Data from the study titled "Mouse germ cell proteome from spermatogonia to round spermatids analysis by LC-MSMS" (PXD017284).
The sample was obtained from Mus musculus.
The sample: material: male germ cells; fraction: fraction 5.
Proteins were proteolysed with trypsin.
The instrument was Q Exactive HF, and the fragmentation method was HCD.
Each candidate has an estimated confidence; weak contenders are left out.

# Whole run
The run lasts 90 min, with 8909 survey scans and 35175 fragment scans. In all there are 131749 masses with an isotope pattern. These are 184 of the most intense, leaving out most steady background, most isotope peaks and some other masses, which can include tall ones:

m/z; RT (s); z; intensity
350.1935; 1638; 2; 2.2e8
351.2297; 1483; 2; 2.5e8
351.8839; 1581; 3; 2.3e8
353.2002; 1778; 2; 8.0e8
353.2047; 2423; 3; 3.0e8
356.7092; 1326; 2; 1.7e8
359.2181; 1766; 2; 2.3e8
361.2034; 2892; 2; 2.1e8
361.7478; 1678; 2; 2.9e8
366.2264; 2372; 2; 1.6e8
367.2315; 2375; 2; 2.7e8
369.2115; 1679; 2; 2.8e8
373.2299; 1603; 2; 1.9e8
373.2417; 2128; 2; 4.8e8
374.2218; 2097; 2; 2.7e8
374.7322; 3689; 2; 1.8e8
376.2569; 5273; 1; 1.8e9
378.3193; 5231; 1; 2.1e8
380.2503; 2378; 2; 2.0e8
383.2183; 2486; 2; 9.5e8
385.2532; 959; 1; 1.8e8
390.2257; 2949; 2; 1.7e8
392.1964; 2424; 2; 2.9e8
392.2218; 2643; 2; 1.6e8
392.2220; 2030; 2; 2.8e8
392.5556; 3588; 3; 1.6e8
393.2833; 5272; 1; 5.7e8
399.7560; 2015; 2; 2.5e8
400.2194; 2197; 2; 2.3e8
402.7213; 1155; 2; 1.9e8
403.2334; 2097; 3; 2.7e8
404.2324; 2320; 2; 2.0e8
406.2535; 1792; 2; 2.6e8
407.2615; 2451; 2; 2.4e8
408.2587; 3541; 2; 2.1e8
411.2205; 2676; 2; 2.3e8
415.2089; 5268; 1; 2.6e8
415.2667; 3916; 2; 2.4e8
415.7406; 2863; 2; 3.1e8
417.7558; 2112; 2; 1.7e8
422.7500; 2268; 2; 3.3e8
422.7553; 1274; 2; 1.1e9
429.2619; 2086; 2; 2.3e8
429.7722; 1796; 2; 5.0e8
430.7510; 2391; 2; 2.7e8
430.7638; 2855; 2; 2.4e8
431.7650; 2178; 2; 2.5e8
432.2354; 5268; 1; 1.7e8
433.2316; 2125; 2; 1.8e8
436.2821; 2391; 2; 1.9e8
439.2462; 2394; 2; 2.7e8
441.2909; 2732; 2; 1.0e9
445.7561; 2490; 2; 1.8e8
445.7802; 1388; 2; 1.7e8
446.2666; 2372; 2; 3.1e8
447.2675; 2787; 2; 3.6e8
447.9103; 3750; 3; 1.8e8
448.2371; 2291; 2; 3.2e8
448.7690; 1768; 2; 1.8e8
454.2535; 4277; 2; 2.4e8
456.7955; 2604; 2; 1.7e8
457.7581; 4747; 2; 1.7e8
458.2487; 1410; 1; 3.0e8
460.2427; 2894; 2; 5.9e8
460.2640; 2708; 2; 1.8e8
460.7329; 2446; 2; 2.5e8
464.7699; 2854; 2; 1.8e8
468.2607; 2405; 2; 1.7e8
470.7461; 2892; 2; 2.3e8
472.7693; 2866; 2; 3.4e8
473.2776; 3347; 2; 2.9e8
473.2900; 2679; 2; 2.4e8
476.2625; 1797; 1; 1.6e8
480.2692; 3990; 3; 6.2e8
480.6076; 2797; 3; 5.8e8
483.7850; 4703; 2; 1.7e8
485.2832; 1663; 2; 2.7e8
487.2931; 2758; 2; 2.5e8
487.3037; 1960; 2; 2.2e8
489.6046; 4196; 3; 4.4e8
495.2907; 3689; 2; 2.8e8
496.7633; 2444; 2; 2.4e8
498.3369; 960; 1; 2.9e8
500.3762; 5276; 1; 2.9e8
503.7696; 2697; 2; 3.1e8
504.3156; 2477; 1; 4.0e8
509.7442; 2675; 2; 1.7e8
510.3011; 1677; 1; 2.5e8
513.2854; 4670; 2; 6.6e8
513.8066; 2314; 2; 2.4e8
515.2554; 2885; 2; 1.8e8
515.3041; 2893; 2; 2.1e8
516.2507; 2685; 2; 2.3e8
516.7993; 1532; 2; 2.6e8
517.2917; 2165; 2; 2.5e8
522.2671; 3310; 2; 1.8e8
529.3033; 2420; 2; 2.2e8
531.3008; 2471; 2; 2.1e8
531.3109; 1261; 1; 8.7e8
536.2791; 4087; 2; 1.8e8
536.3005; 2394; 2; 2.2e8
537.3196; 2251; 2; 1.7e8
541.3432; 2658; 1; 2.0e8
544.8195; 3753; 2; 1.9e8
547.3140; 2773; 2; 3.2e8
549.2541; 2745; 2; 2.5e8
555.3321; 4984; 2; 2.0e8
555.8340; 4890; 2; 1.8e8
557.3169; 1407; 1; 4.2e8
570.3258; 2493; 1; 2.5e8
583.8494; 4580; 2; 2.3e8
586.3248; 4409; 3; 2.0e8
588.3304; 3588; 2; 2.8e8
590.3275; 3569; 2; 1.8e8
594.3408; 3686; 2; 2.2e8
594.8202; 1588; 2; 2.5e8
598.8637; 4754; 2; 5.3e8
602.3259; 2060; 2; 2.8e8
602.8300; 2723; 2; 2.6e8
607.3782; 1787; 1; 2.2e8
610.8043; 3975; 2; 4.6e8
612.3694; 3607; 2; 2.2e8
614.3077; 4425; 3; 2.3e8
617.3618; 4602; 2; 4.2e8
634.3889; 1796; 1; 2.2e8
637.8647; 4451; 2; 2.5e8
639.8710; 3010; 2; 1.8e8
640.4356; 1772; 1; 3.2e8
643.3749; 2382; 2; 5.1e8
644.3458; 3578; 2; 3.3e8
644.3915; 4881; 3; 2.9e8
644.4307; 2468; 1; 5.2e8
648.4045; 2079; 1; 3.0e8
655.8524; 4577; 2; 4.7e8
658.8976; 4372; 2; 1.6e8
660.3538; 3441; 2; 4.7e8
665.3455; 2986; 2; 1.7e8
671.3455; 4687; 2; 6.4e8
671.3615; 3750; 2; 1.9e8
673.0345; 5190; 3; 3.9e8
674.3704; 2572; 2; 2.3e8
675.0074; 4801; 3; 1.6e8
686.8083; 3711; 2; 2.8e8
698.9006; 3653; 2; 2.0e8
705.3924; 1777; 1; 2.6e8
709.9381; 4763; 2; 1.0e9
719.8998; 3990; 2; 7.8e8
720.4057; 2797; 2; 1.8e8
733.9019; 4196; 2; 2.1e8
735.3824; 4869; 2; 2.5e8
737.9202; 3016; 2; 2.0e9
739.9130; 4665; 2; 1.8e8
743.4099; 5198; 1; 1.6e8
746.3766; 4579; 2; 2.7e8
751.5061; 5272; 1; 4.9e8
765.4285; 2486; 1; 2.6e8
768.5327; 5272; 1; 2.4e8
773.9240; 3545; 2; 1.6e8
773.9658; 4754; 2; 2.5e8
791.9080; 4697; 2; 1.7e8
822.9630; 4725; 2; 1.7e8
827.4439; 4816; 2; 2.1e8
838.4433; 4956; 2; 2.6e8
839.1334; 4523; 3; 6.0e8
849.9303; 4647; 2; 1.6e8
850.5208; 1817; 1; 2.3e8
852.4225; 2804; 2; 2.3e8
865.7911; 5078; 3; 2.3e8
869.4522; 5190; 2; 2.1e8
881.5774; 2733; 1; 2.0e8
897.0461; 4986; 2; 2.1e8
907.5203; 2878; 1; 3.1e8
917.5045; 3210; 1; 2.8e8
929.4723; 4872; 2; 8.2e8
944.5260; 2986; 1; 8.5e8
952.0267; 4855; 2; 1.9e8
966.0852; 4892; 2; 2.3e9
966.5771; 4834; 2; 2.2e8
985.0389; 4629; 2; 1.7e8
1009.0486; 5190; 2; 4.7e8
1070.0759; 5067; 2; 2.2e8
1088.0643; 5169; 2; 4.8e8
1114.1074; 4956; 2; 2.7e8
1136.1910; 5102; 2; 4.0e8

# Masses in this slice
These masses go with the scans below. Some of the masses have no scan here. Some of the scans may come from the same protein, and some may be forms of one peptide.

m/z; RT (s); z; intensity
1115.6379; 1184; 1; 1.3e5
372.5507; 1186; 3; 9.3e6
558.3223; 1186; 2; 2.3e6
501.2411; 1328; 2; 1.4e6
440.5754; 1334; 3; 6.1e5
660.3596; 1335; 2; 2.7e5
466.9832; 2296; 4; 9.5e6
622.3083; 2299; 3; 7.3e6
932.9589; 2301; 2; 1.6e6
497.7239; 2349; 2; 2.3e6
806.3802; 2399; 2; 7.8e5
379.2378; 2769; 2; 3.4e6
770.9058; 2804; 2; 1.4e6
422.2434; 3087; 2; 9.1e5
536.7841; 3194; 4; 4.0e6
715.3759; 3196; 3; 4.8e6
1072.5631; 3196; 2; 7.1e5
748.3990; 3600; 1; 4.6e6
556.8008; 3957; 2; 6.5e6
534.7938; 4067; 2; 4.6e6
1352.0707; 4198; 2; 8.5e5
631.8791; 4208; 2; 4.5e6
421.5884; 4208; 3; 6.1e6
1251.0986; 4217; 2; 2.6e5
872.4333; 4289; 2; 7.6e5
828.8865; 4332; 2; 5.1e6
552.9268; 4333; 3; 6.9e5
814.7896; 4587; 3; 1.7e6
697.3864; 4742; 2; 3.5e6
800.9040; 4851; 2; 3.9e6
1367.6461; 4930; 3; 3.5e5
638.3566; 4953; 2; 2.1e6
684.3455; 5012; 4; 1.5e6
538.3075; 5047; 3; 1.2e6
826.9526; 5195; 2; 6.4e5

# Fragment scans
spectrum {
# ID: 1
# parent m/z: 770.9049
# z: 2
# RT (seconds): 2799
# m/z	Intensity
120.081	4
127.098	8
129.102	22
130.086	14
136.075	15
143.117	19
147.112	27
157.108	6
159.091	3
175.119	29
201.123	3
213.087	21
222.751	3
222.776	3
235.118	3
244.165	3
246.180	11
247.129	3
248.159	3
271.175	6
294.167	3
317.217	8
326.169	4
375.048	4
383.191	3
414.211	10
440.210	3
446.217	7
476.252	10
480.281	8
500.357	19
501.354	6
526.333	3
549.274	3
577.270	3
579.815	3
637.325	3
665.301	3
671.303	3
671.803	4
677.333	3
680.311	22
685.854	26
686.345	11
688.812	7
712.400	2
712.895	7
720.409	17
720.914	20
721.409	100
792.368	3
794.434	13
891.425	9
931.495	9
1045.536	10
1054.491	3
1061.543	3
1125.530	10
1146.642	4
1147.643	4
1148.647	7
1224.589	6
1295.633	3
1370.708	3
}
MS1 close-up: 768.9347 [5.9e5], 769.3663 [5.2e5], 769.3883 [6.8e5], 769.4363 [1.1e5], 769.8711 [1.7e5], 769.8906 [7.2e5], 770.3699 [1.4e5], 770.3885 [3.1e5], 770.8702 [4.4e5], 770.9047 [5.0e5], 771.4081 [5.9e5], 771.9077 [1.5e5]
Matched peaks: y1 +K 147.112, y2 +V 246.180, y3 +A 317.217, y4 +Y 480.281, y7 +SQV 794.434, y8 +H 931.495, y9 +N 1045.536, y10^2+ +L 579.815, y11^2+ +D 637.325, y12 +P 1370.708, y12^2+ 685.854, b4 383.191, b10 1061.543, b11 +Y 1224.589, b12 +A 1295.633, y1-H2O 129.102, y1-NH3 130.086, a2 143.117, int(LPD) 326.169, int(PDLN) 440.210, int(PDLNH) 577.270, immonium Y 136.075
Candidate sequences:
1. GLPDLNHSQVYAVK - firm, 99%

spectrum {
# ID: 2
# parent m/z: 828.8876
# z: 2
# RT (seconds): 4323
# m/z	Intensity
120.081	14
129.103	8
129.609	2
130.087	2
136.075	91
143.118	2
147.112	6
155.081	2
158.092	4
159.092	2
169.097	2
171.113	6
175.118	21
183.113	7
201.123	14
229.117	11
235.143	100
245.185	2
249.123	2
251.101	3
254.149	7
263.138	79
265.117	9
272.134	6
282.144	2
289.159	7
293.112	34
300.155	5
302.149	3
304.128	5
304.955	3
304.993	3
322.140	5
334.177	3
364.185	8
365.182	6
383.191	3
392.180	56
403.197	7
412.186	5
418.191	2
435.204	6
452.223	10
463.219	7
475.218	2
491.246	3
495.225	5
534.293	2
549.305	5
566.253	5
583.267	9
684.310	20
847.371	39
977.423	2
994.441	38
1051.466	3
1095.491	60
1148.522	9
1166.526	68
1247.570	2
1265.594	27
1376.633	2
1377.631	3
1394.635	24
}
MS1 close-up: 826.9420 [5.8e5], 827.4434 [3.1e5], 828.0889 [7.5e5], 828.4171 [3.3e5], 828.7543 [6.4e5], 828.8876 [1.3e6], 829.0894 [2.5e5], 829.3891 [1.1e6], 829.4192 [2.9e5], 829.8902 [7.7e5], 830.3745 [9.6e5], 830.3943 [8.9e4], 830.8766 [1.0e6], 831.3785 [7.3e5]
Matched peaks: y1 +R 175.118, y2 +N 289.159, y3 +Y 452.223, y4 +M 583.267, y5 +T 684.310, y6 +Y 847.371, y7 +F 994.441, y8 +T 1095.491, y9 +A 1166.526, y10 +V 1265.594, y11 +E 1394.635, b2 +VY 263.138, b3 +E 392.180, b4 +V 491.246, y1-NH3 158.092, y2-NH3 272.134, y7-NH3 977.423, y9-H2O 1148.522, y11-H2O 1376.633, a2 235.143, a3 364.185, int(VA-CO) 143.118, int(VA) 171.113, int(EV-CO) 201.123, int(EV) 229.117, int(TF) 249.123, int(YT) 265.117, int(EVA-H2O) 282.144, int(YE) 293.112, int(EVA) 300.155, int(TFY) 412.186, int(YEVA) 463.219, immonium F 120.081, immonium Y 136.075, y11-H2O 13C 1377.631
Candidate sequences:
1. VYEVATFYTMYNR - firm, 99%

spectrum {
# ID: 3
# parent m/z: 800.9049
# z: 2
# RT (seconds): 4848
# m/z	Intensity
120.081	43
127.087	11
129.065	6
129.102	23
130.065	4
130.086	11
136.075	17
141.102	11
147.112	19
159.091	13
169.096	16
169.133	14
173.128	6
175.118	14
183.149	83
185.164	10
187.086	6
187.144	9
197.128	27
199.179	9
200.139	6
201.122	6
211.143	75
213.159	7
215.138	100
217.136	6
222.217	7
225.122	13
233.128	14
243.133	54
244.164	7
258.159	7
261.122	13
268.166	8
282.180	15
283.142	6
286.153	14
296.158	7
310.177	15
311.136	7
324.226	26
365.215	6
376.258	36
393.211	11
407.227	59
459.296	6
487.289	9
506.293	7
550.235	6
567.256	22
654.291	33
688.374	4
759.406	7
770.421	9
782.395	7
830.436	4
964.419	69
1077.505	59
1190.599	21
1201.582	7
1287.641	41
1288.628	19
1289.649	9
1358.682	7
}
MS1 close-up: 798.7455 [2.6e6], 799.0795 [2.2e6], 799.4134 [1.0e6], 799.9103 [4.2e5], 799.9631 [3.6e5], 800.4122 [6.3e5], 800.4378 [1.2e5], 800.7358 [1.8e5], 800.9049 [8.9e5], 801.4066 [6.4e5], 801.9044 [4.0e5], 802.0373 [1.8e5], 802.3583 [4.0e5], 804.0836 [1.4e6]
Matched peaks: y1 +K 147.112, y2 +Y 310.177, y3 +P 407.227, y4 +C(+57.02) 567.256, y5 +S 654.291, y7 +YF 964.419, y8 +L 1077.505, y9 +L 1190.599, y10 +P 1287.641, y11 +A 1358.682, b2 +EL 243.133, y1-H2O 129.102, y1-NH3 130.086, y4-NH3 550.235, b2-H2O 225.122, b3-H2O 296.158, b4-H2O 393.211, b5-H2O 506.293, a2 215.138, int(AP-CO) 141.102, int(AP) 169.096, int(PL-CO) 183.149, int(PL) 211.143, int(PY-CO) 233.128, int(PY) 261.122, int(LAP) 282.180, int(YF-CO) 283.142, int(YF) 311.136, int(PLL) 324.226, int(PLLY) 487.289, immonium F 120.081, immonium Y 136.075
Candidate sequences:
1. ELAPLLYFSC(+57.02)PYK - firm, 99%

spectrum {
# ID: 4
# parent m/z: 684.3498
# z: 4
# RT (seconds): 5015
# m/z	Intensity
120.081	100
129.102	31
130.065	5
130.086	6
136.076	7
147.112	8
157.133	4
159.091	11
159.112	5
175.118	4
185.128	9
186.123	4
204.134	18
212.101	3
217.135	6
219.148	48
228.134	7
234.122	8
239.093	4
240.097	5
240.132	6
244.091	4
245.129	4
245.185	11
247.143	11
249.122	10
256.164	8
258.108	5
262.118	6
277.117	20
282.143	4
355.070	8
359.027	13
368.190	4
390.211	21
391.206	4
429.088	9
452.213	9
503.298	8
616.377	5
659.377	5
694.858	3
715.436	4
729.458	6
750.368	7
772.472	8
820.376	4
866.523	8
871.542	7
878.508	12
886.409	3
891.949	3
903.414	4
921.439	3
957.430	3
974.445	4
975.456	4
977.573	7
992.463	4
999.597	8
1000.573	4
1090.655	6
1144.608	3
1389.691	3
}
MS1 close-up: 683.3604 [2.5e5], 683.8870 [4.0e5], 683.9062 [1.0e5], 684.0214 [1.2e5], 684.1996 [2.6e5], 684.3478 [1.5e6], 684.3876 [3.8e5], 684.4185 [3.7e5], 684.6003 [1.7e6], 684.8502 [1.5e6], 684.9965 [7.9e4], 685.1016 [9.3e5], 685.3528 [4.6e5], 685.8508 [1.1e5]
Matched peaks: y1 +K 147.112, y2 +G 204.134, y3 +W 390.211, y4 +L 503.298, y5 +L 616.377, y6 +L 729.458, y7 +H 866.523, y11^2+ 694.858, b2 +FV 247.143, y1-H2O 129.102, y1-NH3 130.086, y2-H2O 186.123, y12-NH3^2+ 750.368, a2 219.148, int(VQ) 228.134, int(QE-H2O) 240.097, int(QD) 244.091, int(EF-CO) 249.122, int(QE) 258.108, int(EF) 277.117, immonium F 120.081, immonium W 159.091
Candidate sequences:
1. FVQEKPTTTSVQDEFMHLLLWGK - good, 90%

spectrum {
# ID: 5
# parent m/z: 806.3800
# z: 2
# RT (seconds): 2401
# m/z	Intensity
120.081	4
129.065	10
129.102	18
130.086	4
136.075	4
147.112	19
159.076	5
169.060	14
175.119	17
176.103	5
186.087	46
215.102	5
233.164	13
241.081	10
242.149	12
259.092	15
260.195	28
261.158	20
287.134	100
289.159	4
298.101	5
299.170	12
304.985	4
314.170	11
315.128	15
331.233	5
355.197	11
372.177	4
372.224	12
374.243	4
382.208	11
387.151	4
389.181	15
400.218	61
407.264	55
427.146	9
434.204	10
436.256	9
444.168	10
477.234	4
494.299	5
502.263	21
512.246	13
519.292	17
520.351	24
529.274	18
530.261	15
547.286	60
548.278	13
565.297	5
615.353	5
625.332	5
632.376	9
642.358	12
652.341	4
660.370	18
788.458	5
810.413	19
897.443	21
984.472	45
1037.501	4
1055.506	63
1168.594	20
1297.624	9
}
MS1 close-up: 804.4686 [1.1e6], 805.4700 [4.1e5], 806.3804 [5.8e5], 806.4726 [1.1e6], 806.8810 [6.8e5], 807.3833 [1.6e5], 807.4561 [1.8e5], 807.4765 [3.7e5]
Matched peaks: y1 +R 175.119, y2 +N 289.159, y5 +SYL 652.341, y7 +GT 810.413, y8 +S 897.443, y9 +S 984.472, y10 +A 1055.506, y11 +I 1168.594, y12 +E 1297.624, b2 +GQ 186.087, b3 +E 315.128, b4 +E 444.168, y4-NH3 548.278, y10-H2O 1037.501, b2-NH3 169.060, b3-NH3 298.101, b4-NH3 427.146, a3 287.134, int(AS) 159.076, int(EE-H2O) 241.081, int(EE) 259.092, int(EIA) 314.170, int(EEI) 372.177, int(QEE) 387.151, immonium Y 136.075
Candidate sequences:
1. GQEEIASSGTSYLNR - firm, 99%

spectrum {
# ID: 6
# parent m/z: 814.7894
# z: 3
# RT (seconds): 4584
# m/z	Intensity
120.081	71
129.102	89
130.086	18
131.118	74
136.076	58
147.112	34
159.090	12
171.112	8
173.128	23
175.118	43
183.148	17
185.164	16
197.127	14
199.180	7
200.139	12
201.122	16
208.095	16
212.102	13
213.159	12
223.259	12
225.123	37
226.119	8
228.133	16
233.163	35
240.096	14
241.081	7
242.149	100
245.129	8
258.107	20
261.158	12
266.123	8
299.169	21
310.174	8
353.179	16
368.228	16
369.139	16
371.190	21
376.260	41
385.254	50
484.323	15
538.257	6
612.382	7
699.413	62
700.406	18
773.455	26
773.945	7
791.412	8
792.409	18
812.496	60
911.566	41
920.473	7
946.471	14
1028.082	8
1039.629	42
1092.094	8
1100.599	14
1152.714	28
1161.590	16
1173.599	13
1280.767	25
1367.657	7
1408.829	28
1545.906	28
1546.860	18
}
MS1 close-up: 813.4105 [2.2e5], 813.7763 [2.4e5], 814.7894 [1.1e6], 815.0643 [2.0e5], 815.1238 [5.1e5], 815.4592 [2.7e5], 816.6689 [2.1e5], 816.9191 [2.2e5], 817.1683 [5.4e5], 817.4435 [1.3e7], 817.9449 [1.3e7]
Matched peaks: y1 +R 175.118, y3 +PL 385.254, y4 +V 484.323, y5 +Q 612.382, y6 +S 699.413, y7 +L 812.496, y8 +V 911.566, y9 +Q 1039.629, y10 +L 1152.714, y11 +Q 1280.767, y12 +Q 1408.829, y13^2+ +H 773.455, y19^2+ 1100.599, b2 +LQ 242.149, b3 +E 371.190, b10 1161.590, y3-NH3 368.228, y19-NH3^2+ 1092.094, b2-NH3 225.123, b3-H2O 353.179, int(AV) 171.112, int(LS-CO) 173.128, int(VL-CO) 185.164, int(VP) 197.127, int(LN-CO) 200.139, int(LS) 201.122, int(VL) 213.159, int(LN) 228.133, int(QE-H2O) 240.096, int(QE) 258.107, int(HQ) 266.123, int(LNA) 299.169
Candidate sequences:
1. LQEQLNAVHQQLQVLSQVPLR via the M+1 peak - firm, 99%

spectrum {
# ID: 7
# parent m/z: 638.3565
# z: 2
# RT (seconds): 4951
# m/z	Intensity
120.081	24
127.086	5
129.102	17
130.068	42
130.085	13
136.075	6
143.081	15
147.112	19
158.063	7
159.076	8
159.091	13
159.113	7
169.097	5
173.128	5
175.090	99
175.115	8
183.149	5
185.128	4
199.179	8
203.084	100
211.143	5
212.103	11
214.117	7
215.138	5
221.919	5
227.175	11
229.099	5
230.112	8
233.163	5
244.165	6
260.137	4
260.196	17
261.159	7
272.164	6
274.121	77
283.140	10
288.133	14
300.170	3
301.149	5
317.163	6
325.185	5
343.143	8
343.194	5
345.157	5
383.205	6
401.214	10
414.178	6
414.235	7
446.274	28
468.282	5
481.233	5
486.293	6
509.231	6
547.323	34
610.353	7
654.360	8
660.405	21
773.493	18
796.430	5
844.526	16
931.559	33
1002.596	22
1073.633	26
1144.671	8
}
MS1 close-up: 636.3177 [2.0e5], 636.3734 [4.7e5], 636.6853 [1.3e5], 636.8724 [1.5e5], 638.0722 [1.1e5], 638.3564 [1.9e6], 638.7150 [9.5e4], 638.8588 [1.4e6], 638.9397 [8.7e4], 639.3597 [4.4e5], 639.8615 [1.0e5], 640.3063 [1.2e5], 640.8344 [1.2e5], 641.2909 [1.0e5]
Matched peaks: y1 +K 147.112, y2 +L 260.196, y3 +W 446.274, y4 +T 547.323, y5 +L 660.405, y6 +L 773.493, y7 +A 844.526, y8 +S 931.559, y9 +A 1002.596, y10 +A 1073.633, y11 +A 1144.671, b2 +MA 203.084, b3 +A 274.121, b4 +A 345.157, y1-H2O 129.102, y1-NH3 130.085, b5-H2O 414.178, a2 175.090, a4 317.163, int(AA) 143.081, int(AS) 159.076, int(AL) 185.128, int(LL-CO) 199.179, int(AAS-H2O) 212.103, int(AAA) 214.117, int(LT) 215.138, int(LL) 227.175, int(AAS) 230.112, int(TW-CO) 260.137, int(TW) 288.133, int(WL) 300.170, int(AAAS) 301.149, int(ASAL) 343.194, int(LTW-H2O) 383.205, int(LTW) 401.214, immonium W 159.091
Candidate sequences:
1. MAAASALLTWLK - firm, 99%

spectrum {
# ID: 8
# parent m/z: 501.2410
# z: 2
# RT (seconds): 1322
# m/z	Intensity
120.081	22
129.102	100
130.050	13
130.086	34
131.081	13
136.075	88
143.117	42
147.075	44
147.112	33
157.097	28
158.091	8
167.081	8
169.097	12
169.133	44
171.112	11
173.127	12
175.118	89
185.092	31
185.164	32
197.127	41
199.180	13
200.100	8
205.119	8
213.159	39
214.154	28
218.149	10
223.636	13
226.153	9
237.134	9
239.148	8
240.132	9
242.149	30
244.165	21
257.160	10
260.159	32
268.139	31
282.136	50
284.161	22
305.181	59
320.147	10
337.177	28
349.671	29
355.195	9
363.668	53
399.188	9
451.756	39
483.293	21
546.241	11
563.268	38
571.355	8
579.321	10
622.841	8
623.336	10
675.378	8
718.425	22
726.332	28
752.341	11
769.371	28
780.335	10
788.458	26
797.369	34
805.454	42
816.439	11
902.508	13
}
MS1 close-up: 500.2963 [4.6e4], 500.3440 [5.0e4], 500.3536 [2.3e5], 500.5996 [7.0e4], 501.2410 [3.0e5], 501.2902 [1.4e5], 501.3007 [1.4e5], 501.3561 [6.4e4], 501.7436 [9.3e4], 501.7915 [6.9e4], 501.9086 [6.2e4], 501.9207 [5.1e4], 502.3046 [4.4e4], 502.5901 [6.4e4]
Matched peaks: none made
Candidate sequences: no confident match

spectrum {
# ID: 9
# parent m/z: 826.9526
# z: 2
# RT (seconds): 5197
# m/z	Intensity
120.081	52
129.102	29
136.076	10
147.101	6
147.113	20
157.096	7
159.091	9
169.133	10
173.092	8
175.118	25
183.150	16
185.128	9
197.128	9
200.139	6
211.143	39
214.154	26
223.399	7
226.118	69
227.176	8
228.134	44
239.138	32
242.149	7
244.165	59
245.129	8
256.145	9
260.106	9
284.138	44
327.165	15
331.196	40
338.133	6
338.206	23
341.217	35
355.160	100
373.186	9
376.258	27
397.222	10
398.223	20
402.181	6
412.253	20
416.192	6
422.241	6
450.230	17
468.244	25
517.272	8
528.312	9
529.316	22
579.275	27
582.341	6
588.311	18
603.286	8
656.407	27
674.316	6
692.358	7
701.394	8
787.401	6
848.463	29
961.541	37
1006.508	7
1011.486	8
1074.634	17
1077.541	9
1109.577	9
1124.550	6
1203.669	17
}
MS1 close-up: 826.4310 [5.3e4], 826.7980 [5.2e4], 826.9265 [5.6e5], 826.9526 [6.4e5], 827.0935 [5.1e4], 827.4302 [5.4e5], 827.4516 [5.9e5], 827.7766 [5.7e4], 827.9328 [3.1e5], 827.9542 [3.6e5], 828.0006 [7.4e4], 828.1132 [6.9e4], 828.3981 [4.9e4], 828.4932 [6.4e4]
Matched peaks: y1 +K 147.113, y2 +P 244.165, y3 +S 331.196, y4 +W 517.272, y5 +A 588.311, y6 +L 701.394, y7 +F 848.463, y8 +I 961.541, y9 +I 1074.634, y10 +E 1203.669, b4 450.230, b5 +E 579.275, b6 +I 692.358, y1-H2O 129.102, a2 197.128, int(PQE) 355.160, int(LPQE) 468.244, immonium F 120.081, immonium W 159.091
Candidate sequences:
1. (-17.03)-QLPQEIIFLAWSPK - firm, 99%

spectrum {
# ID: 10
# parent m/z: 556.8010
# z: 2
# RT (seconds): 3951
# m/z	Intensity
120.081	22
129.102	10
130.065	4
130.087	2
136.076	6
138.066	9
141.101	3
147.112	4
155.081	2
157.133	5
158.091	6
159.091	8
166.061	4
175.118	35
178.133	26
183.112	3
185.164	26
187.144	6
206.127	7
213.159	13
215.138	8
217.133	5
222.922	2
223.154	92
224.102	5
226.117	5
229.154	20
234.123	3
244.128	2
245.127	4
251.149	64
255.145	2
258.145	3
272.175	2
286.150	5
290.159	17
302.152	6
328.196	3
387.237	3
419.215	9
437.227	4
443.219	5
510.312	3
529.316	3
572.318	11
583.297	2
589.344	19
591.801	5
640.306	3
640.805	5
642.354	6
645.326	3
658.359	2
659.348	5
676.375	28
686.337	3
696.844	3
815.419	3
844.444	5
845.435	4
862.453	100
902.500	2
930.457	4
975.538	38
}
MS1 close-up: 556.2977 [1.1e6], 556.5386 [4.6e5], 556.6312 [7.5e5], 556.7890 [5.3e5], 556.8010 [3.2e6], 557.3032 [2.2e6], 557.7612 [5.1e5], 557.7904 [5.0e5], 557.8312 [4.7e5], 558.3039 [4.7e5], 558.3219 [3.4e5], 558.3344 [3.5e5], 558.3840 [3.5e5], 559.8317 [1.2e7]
Matched peaks: y1 +R 175.118, y5 589.344, y6 +S 676.375, y7 +W 862.453, y8 +L 975.538, b2 +HL 251.149, b3 +W 437.227, y1-NH3 158.091, y3-NH3 328.196, y5-NH3 572.318, y6-H2O 658.359, y6-NH3 659.348, y7-H2O 844.444, y7-NH3 845.435, b3-H2O 419.215, b5-H2O^2+ 302.152, a2 223.154, int(PF-CO) 217.133, int(PF) 245.127, immonium F 120.081, immonium W 159.091
Candidate sequences:
1. HLWSPFGLR - firm, 99%

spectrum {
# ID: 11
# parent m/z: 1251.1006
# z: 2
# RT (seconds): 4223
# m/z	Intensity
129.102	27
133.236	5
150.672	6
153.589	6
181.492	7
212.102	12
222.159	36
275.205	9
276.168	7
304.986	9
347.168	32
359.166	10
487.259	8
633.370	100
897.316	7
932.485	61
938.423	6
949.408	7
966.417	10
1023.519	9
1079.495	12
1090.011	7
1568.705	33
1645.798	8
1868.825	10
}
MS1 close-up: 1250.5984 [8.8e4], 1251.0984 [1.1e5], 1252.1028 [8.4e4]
Matched peaks: y2 +KK 275.205, y5 +PNF 633.370, y8 +PSD 932.485, b3 +FQA 347.168, b8 966.417, b9 +L 1079.495, b13 1568.705, y1-H2O 129.102, a8 938.423, int(PN) 212.102, int(FK) 276.168
Candidate sequences:
1. FQAMYTSHLFNLDPSDPNFKK via the M+1 peak - good, 90%

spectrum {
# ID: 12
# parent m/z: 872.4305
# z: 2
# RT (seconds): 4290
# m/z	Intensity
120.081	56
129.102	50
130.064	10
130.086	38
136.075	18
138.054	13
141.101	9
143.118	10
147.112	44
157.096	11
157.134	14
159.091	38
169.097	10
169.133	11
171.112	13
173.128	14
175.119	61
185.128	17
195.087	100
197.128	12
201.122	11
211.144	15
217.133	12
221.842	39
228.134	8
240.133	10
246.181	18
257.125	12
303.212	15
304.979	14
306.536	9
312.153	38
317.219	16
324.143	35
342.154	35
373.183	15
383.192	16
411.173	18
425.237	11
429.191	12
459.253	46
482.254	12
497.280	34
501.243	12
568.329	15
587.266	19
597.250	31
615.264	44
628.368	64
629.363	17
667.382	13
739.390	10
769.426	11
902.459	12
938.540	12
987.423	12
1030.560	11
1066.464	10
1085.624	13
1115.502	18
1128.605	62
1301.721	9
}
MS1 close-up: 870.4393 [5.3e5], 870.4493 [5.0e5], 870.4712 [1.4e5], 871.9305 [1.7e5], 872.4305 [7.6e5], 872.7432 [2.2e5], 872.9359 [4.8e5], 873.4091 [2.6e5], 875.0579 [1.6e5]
Matched peaks: y1 +K 147.112, y2 +V 246.181, y3 +A 317.219, y6 +PVD 628.368, y10 1128.605, b2 +HG 195.087, b3 +F 342.154, b4 +S 429.191, b5 +W 615.264, b9 1115.502, y1-H2O 129.102, y1-NH3 130.086, y7-NH3 739.390, b3-H2O 324.143, b4-H2O 411.173, b5-H2O 597.250, int(AV-CO) 143.118, int(PV-CO) 169.133, int(AV) 171.112, int(PV) 197.128, int(QQ) 257.125, int(PVD) 312.153, int(PVDA) 383.192, int(PFQQ) 501.243, immonium F 120.081, immonium W 159.091
Candidate sequences:
1. HGFSWPFQQPVDAVK via the M+1 peak - firm, 99%

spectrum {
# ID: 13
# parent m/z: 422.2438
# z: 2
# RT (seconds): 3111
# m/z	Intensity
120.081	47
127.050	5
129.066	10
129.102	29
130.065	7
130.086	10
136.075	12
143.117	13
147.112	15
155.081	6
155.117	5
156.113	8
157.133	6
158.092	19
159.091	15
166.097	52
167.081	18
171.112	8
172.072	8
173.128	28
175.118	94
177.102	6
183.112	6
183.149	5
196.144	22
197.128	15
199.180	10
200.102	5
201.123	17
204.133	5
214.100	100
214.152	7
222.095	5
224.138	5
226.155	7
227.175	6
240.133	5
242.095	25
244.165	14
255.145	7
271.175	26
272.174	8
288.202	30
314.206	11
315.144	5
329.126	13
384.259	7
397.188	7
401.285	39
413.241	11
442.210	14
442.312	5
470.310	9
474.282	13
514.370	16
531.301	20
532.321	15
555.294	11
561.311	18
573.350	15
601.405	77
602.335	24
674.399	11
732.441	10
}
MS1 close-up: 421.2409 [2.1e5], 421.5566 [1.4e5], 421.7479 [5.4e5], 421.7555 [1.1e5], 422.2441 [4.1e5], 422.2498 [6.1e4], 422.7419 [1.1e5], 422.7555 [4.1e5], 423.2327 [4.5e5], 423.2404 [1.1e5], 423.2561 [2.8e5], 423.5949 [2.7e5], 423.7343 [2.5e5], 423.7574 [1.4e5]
Matched peaks: y1 +R 175.118, y2 +L 288.202, y3 +W 474.282, y4 +G 531.301, y5 +A 602.335, y1-NH3 158.092, y2-NH3 271.175, b2-H2O 224.138, a2 214.152, precursor-H2O^2+ 413.241, int(AGW) 315.144, immonium W 159.091
Candidate sequences:
1. QLAGWLR - firm, 99%

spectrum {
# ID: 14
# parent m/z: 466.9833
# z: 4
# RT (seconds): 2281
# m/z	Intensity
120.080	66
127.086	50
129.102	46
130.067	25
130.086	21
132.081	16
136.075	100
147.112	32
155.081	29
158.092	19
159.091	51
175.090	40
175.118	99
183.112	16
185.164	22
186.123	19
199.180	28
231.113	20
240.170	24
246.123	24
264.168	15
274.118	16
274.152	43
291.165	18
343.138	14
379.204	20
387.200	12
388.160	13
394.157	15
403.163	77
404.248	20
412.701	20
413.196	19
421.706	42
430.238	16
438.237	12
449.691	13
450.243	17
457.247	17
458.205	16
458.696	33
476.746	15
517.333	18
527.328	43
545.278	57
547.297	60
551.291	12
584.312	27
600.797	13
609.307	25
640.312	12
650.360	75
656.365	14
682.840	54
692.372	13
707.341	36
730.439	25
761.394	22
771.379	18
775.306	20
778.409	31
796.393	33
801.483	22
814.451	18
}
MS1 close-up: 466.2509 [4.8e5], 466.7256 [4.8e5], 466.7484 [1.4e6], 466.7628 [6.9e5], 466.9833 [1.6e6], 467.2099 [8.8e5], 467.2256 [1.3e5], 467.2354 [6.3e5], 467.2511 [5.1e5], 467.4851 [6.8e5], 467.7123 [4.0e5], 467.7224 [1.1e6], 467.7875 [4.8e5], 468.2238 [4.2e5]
Matched peaks: y1 +R 175.118, y3 +PD 387.200, y8 796.393, y9^2+ +R 476.746, y11^2+ +QH 609.307, y12^2+ +F 682.840, y1-NH3 158.092, y11-NH3^2+ 600.797, int(NSW) 388.160, immonium F 120.080, immonium W 159.091
Candidate sequences:
1. LNSWFQHRPPGASPDR - good, 90%

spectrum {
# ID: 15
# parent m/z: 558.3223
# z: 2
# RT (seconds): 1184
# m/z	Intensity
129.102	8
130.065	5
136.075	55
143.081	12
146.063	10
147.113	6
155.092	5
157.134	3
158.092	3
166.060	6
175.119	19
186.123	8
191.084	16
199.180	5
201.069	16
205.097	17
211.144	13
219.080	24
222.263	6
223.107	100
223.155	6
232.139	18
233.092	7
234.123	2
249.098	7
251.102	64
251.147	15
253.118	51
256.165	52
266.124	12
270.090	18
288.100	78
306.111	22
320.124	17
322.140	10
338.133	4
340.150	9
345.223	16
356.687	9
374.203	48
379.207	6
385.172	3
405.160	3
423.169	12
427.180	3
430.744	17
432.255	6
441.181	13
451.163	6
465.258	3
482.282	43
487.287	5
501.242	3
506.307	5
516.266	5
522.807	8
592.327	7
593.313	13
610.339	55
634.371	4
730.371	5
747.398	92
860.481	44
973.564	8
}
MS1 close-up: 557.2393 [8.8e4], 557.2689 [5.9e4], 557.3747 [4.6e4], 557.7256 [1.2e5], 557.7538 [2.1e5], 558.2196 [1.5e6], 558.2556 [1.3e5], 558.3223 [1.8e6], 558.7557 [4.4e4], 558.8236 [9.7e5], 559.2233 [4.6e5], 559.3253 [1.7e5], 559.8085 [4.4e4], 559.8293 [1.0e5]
Matched peaks: y1 +R 175.119, y2 +G 232.139, y3 +L 345.223, y4 +H 482.282, y5 +Q 610.339, y6 +H 747.398, y6^2+ 374.203, y7 +I 860.481, y7^2+ 430.744, y8 +I 973.564, y8^2+ 487.287, y9^2+ +A 522.807, b2 +AA 143.081, b3 +I 256.165, b5 +IH 506.307, b6 +Q 634.371, y1-NH3 158.092, y4-NH3 465.258, y5-NH3 593.313, y6-NH3 730.371, int(IH-CO) 223.155, int(IH) 251.147, int(HQ) 266.124, int(IHQ) 379.207, int(IHQH) 516.266
Candidate sequences:
1. AAIIHQHLGR - firm, 99%

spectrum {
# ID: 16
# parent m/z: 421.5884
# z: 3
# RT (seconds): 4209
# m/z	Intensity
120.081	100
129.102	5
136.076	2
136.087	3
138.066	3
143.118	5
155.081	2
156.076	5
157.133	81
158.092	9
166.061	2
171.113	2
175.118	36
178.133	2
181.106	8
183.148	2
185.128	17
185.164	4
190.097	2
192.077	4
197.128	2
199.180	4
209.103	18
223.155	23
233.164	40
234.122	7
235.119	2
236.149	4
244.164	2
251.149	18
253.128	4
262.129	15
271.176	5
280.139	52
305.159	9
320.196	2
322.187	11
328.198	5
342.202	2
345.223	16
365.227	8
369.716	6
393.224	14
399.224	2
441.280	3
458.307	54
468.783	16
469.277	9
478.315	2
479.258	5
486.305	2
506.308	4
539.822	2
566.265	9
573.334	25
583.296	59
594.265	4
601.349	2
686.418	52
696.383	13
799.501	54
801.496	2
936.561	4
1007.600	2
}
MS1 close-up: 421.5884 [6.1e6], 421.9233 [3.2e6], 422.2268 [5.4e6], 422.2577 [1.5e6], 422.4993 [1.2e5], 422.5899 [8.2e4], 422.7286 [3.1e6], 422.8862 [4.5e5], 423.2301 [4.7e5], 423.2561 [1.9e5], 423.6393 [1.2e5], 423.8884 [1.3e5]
Matched peaks: y1 +R 175.118, y3 +GL 345.223, y4 +L 458.307, y5 +D 573.334, y6 +L 686.418, y7 +L 799.501, y8 +H 936.561, y8^2+ 468.783, y9 +A 1007.600, y10^2+ +A 539.822, b2 +AL 185.128, y1-NH3 158.092, y2-NH3 271.176, y3-NH3 328.198, y4-NH3 441.280, a2 157.133, int(LG-CO) 143.118, int(LG) 171.113, int(AH-CO) 181.106, int(AH) 209.103, int(HL-CO) 223.155, int(HL) 251.149, int(AAH) 280.139, int(AHL) 322.187, int(LLD) 342.202, int(LAAH) 393.224, int(LDLG) 399.224, int(HLLD) 479.258
Candidate sequences:
1. ALAAHLLDLGLR - firm, 99%

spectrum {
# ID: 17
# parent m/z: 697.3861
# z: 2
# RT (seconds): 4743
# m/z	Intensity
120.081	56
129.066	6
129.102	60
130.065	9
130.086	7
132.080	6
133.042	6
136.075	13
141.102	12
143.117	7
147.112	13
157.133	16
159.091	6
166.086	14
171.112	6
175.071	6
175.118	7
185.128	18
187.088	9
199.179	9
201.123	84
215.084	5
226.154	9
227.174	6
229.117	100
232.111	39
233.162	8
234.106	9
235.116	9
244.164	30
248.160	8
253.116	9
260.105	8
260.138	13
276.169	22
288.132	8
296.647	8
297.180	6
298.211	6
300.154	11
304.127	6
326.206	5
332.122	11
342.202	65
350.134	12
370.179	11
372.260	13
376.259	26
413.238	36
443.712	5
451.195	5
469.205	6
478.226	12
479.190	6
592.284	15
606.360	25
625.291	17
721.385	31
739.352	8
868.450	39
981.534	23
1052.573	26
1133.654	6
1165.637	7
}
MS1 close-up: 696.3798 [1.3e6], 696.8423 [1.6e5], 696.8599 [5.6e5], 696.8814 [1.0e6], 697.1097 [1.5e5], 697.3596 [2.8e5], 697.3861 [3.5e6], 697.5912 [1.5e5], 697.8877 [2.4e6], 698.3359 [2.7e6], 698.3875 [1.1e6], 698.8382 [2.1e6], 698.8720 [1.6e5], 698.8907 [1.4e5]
Matched peaks: y1 +K 147.112, y2 +P 244.164, y3 +K 372.260, y5 +SF 606.360, y6 +N(+0.98) 721.385, y7 +F 868.450, y8 +L 981.534, y9 +A 1052.573, b2 +DL 229.117, b3 +L 342.202, b4 +A 413.238, y1-H2O 129.102, y1-NH3 130.086, y2-H2O 226.154, a2 201.123, int(LA-CO) 157.133, int(LA) 185.128, int(LL-CO) 199.179, int(LL) 227.174, int(FK) 276.169, int(LLA) 298.211, int(FN(+0.98)S-H2O) 332.122, int(FN(+0.98)S) 350.134, int(N(+0.98)SFK) 478.226, immonium F 120.081
Candidate sequences:
1. DLLALFN(+0.98)SFKPK - firm, 99%

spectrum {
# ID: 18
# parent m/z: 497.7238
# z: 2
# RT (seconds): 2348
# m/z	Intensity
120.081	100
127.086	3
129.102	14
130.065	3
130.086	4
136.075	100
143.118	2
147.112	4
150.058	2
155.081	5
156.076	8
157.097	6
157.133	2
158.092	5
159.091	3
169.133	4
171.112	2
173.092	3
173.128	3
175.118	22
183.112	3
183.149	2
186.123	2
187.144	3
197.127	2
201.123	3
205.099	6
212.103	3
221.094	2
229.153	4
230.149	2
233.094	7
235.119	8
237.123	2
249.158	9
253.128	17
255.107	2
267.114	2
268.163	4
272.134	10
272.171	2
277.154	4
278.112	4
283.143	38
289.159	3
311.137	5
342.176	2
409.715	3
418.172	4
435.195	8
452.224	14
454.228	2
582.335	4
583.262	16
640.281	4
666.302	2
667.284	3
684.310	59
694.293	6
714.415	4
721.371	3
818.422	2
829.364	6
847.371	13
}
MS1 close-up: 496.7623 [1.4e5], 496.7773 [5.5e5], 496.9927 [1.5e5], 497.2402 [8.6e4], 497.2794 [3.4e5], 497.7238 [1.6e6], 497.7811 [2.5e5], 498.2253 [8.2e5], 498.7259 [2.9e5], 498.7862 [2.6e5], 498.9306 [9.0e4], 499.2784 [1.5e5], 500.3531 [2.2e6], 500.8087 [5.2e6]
Compared with scan 2, this peptide measures about 662.33 Da lighter. Recurring here: that scan's y1, y2, y3, y4, y5 and y6.
Matched peaks: y1 +R 175.118, y2 +N 289.159, y3 +Y 452.224, y4 +M 583.262, y5 +T 684.310, y6 +Y 847.371, b2 +FY 311.137, y1-NH3 158.092, y2-NH3 272.134, y3-NH3 435.195, y5-H2O 666.302, y5-NH3 667.284, y6-H2O 829.364, a2 283.143, int(TM-CO) 205.099, int(TM) 233.094, int(YN) 278.112, immonium F 120.081, immonium Y 136.075
Candidate sequences:
1. FYTMYNR - firm, 99%

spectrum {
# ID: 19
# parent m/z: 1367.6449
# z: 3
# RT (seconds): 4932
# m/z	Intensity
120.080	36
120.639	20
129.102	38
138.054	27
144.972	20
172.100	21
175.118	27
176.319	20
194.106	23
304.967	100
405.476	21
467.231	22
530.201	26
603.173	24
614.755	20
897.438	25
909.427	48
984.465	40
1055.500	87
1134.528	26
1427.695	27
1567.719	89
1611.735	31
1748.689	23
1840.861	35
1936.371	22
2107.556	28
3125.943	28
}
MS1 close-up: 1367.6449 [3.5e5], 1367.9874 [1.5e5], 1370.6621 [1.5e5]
Matched peaks: y1 +R 175.118, y8 897.438, y9 +S 984.465, y10 +A 1055.500, y15 1611.735, y17 +TQ 1840.861, b7 909.427, b9 +PQ 1134.528, immonium F 120.080
Candidate sequences:
1. KGFDFQWPQPDKPMFFYVTQGQEEIASSGTSYLNR via the M+2 peak - tentative, 60%
2. anything else - tentative, 40%

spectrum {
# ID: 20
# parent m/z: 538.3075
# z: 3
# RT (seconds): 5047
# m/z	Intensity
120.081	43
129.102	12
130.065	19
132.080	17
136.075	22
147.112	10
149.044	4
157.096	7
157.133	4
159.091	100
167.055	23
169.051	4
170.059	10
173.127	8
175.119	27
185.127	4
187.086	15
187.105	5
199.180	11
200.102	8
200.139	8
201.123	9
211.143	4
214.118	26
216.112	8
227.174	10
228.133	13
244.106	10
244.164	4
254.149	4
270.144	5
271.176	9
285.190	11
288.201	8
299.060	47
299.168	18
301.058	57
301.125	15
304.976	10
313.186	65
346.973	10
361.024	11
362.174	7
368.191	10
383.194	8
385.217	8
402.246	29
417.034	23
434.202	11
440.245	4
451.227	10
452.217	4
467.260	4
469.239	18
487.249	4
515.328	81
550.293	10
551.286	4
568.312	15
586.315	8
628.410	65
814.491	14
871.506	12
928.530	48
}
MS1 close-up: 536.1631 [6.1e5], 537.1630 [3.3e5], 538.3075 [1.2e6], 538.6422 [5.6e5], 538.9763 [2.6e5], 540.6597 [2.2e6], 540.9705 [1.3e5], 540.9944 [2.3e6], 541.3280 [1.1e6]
Matched peaks: y1 +R 175.119, y2 +L 288.201, y3 +N 402.246, y4 +L 515.328, y5 +L 628.410, y6 +W 814.491, y7 +G 871.506, y8 +G 928.530, b2 +QA 200.102, b3 +V 299.168, b5 +TS 487.249, b6 +V 586.315, y3-NH3 385.217, b4-NH3 383.194, b5-H2O 469.239, b6-H2O 568.312, a3 271.176, int(VG-CO) 129.102, int(VG) 157.096, int(VT-CO) 173.127, int(LL-CO) 199.180, int(LN-CO) 200.139, int(VT) 201.123, int(VGG) 214.118, int(GW-CO) 216.112, int(LL) 227.174, int(LN) 228.133, int(GW) 244.106, int(VVGG) 313.186, immonium W 159.091
Candidate sequences:
1. QAVTSVVGGWLLNLR - firm, 99%

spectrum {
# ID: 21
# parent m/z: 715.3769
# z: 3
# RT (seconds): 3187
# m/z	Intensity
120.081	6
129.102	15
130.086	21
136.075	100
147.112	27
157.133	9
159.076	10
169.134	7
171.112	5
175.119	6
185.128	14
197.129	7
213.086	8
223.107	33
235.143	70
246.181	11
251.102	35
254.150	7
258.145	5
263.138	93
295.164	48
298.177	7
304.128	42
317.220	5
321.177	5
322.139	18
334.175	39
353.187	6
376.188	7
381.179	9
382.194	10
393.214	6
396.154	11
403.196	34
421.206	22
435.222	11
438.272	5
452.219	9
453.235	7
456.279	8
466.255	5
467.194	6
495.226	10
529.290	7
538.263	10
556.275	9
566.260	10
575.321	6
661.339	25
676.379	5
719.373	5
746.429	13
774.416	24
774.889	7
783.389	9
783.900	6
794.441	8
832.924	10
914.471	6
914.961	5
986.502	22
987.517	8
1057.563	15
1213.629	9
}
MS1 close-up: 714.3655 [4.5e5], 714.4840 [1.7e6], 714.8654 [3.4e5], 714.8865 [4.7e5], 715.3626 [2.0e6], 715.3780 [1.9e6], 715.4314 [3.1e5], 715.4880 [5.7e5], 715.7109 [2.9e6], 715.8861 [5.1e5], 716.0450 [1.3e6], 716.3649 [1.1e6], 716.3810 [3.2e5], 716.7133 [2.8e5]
Relative to scan 1, the neutral mass is about 603.31 Da heavier. Shared peaks include that scan's y1, y2, y3 and y7. Shifted by that mass: that scan's b4 to 986.502 (b9 here).
Matched peaks: y1 +K 147.112, y2 +V 246.181, y3 +A 317.220, y7 794.441, y8^2+ +H 466.255, b6 661.339, b7 +L 774.416, b9 +PD 986.502, b11 +LN 1213.629, b13^2+ +HS 719.373, b14^2+ +Q 783.389, b15^2+ +V 832.924, b16^2+ +Y 914.471, y1-H2O 129.102, y1-NH3 130.086, b14-NH3^2+ 774.889, a7 746.429, int(VYA) 334.175, immonium F 120.081, immonium Y 136.075
Candidate sequences:
1. RFTAQGLPDLNHSQVYAVK - firm, 99%

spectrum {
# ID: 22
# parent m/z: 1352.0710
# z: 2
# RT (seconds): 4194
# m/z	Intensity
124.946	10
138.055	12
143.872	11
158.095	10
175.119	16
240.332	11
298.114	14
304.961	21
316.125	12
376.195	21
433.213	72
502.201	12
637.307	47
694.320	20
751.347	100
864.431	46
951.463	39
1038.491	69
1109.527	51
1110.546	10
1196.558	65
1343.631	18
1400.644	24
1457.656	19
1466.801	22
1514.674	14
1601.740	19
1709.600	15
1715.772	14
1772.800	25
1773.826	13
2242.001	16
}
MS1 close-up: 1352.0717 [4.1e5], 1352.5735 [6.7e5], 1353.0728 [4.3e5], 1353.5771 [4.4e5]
Matched peaks: none made
Candidate sequences: unknown

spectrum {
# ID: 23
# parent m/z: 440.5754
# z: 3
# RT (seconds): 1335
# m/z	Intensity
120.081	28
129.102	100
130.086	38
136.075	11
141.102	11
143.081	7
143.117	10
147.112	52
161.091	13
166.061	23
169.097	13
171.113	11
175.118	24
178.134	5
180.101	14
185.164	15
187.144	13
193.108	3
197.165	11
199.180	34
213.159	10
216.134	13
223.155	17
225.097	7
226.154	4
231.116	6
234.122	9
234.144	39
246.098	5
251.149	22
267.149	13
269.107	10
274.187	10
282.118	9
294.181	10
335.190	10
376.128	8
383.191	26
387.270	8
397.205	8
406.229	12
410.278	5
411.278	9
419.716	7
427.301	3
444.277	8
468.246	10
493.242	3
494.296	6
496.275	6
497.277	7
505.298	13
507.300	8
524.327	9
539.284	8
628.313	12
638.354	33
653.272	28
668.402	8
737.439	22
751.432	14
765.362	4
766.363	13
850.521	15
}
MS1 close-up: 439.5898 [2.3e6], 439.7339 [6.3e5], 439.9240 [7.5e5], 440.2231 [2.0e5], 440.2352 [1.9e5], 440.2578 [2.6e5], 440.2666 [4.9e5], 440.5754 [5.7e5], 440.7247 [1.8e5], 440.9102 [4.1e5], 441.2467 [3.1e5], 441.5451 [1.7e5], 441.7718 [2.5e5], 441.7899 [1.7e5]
Matched peaks: y1 +R 175.118, y2 +V 274.187, y3 +L 387.270, y4 +H 524.327, y6 +VN 737.439, y7 +I 850.521, y8^2+ +H 494.296, y4-NH3 507.300, a2 161.091
Candidate sequences:
1. TSGSHIVNHLVR - good, 90%

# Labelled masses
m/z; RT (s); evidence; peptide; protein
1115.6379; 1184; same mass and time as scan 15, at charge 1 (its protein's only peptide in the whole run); AAIIHQHLGR; Brap (rests on one peptide)
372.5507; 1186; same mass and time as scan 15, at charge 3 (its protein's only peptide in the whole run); AAIIHQHLGR; Brap (rests on one peptide)
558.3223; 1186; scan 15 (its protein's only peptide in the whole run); AAIIHQHLGR; Brap (rests on one peptide)
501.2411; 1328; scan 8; unknown; -
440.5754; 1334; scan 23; TSGSHIVNHLVR; Upf1
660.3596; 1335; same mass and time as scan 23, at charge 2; TSGSHIVNHLVR; Upf1
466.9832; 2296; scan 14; LNSWFQHRPPGASPDR; Mogs
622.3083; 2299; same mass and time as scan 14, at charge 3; LNSWFQHRPPGASPDR; Mogs
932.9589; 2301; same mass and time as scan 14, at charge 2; LNSWFQHRPPGASPDR; Mogs
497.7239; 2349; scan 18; FYTMYNR; Ndufv2
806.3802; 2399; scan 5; GQEEIASSGTSYLNR; Upf1
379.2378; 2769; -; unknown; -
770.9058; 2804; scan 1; GLPDLNHSQVYAVK; Upf1
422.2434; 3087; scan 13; QLAGWLR; Fam98c
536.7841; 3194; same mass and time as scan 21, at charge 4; RFTAQGLPDLNHSQVYAVK; Upf1
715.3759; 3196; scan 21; RFTAQGLPDLNHSQVYAVK; Upf1
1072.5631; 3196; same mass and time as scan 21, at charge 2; RFTAQGLPDLNHSQVYAVK; Upf1
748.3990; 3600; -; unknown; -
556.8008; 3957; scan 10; HLWSPFGLR; Mogs
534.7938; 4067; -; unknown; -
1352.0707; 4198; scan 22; unknown; -
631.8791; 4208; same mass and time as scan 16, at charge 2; ALAAHLLDLGLR; Dnaaf5
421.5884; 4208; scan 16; ALAAHLLDLGLR; Dnaaf5
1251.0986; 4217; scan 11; FQAMYTSHLFNLDPSDPNFKK via the M+1 peak; Esf1
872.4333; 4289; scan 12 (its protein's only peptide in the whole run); HGFSWPFQQPVDAVK via the M+1 peak; Brdt (rests on one peptide)
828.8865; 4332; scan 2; VYEVATFYTMYNR; Ndufv2
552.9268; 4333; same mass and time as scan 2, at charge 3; VYEVATFYTMYNR; Ndufv2
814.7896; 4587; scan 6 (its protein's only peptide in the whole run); LQEQLNAVHQQLQVLSQVPLR via the M+1 peak; Brdt (rests on one peptide)
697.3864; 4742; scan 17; DLLALFN(+0.98)SFKPK; Esf1
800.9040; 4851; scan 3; ELAPLLYFSC(+57.02)PYK; Virma
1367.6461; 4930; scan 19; KGFDFQWPQPDKPMFFYVTQGQEEIASSGTSYLNR via the M+2 peak (uncertain); Upf1, if the peptide is right
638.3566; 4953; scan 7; MAAASALLTWLK; Dnaaf5
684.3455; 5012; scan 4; FVQEKPTTTSVQDEFMHLLLWGK; Anapc4
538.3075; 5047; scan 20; QAVTSVVGGWLLNLR; Dnaaf5
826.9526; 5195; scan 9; (-17.03)-QLPQEIIFLAWSPK; Anapc4

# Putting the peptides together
- Scans 1, 5, 21 and 23: 4 peptides of Regulator of nonsense transcripts 1 (Upf1, Q9EPU0). These scans cover residues 146-157, 468-486 and 759-773 of its 1124 residues. Scan 19 may belong here too.
- Scans 2 and 18: 2 peptides of NADH dehydrogenase [ubiquinone] flavoprotein 2, mitochondrial (Ndufv2, Q9D6J6). These scans cover residues 111-123 of its 248 residues.
- Scans 4 and 9: 2 peptides of Anaphase-promoting complex subunit 4 (Anapc4, Q91W96). These scans cover residues 18-31 and 290-312 of its 807 residues.
- Scans 6 and 12: 2 peptides of Bromodomain testis-specific protein (Brdt, Q91Y44). These scans cover residues 45-59 and 425-445 of its 956 residues.
- Scans 7, 16 and 20: 3 peptides of Dynein axonemal assembly factor 5 (Dnaaf5, B9EJR8). These scans cover residues 92-103, 261-275 and 759-770 of its 853 residues.
- Scans 10 and 14: 2 peptides of Mannosyl-oligosaccharide glucosidase (Mogs, Q80UM7). These scans cover residues 280-295 and 718-726 of its 834 residues.
- Scans 11 and 17: 2 peptides of ESF1 homolog (Esf1, Q3V1V3). These scans cover residues 358-369 and 756-776 of its 845 residues.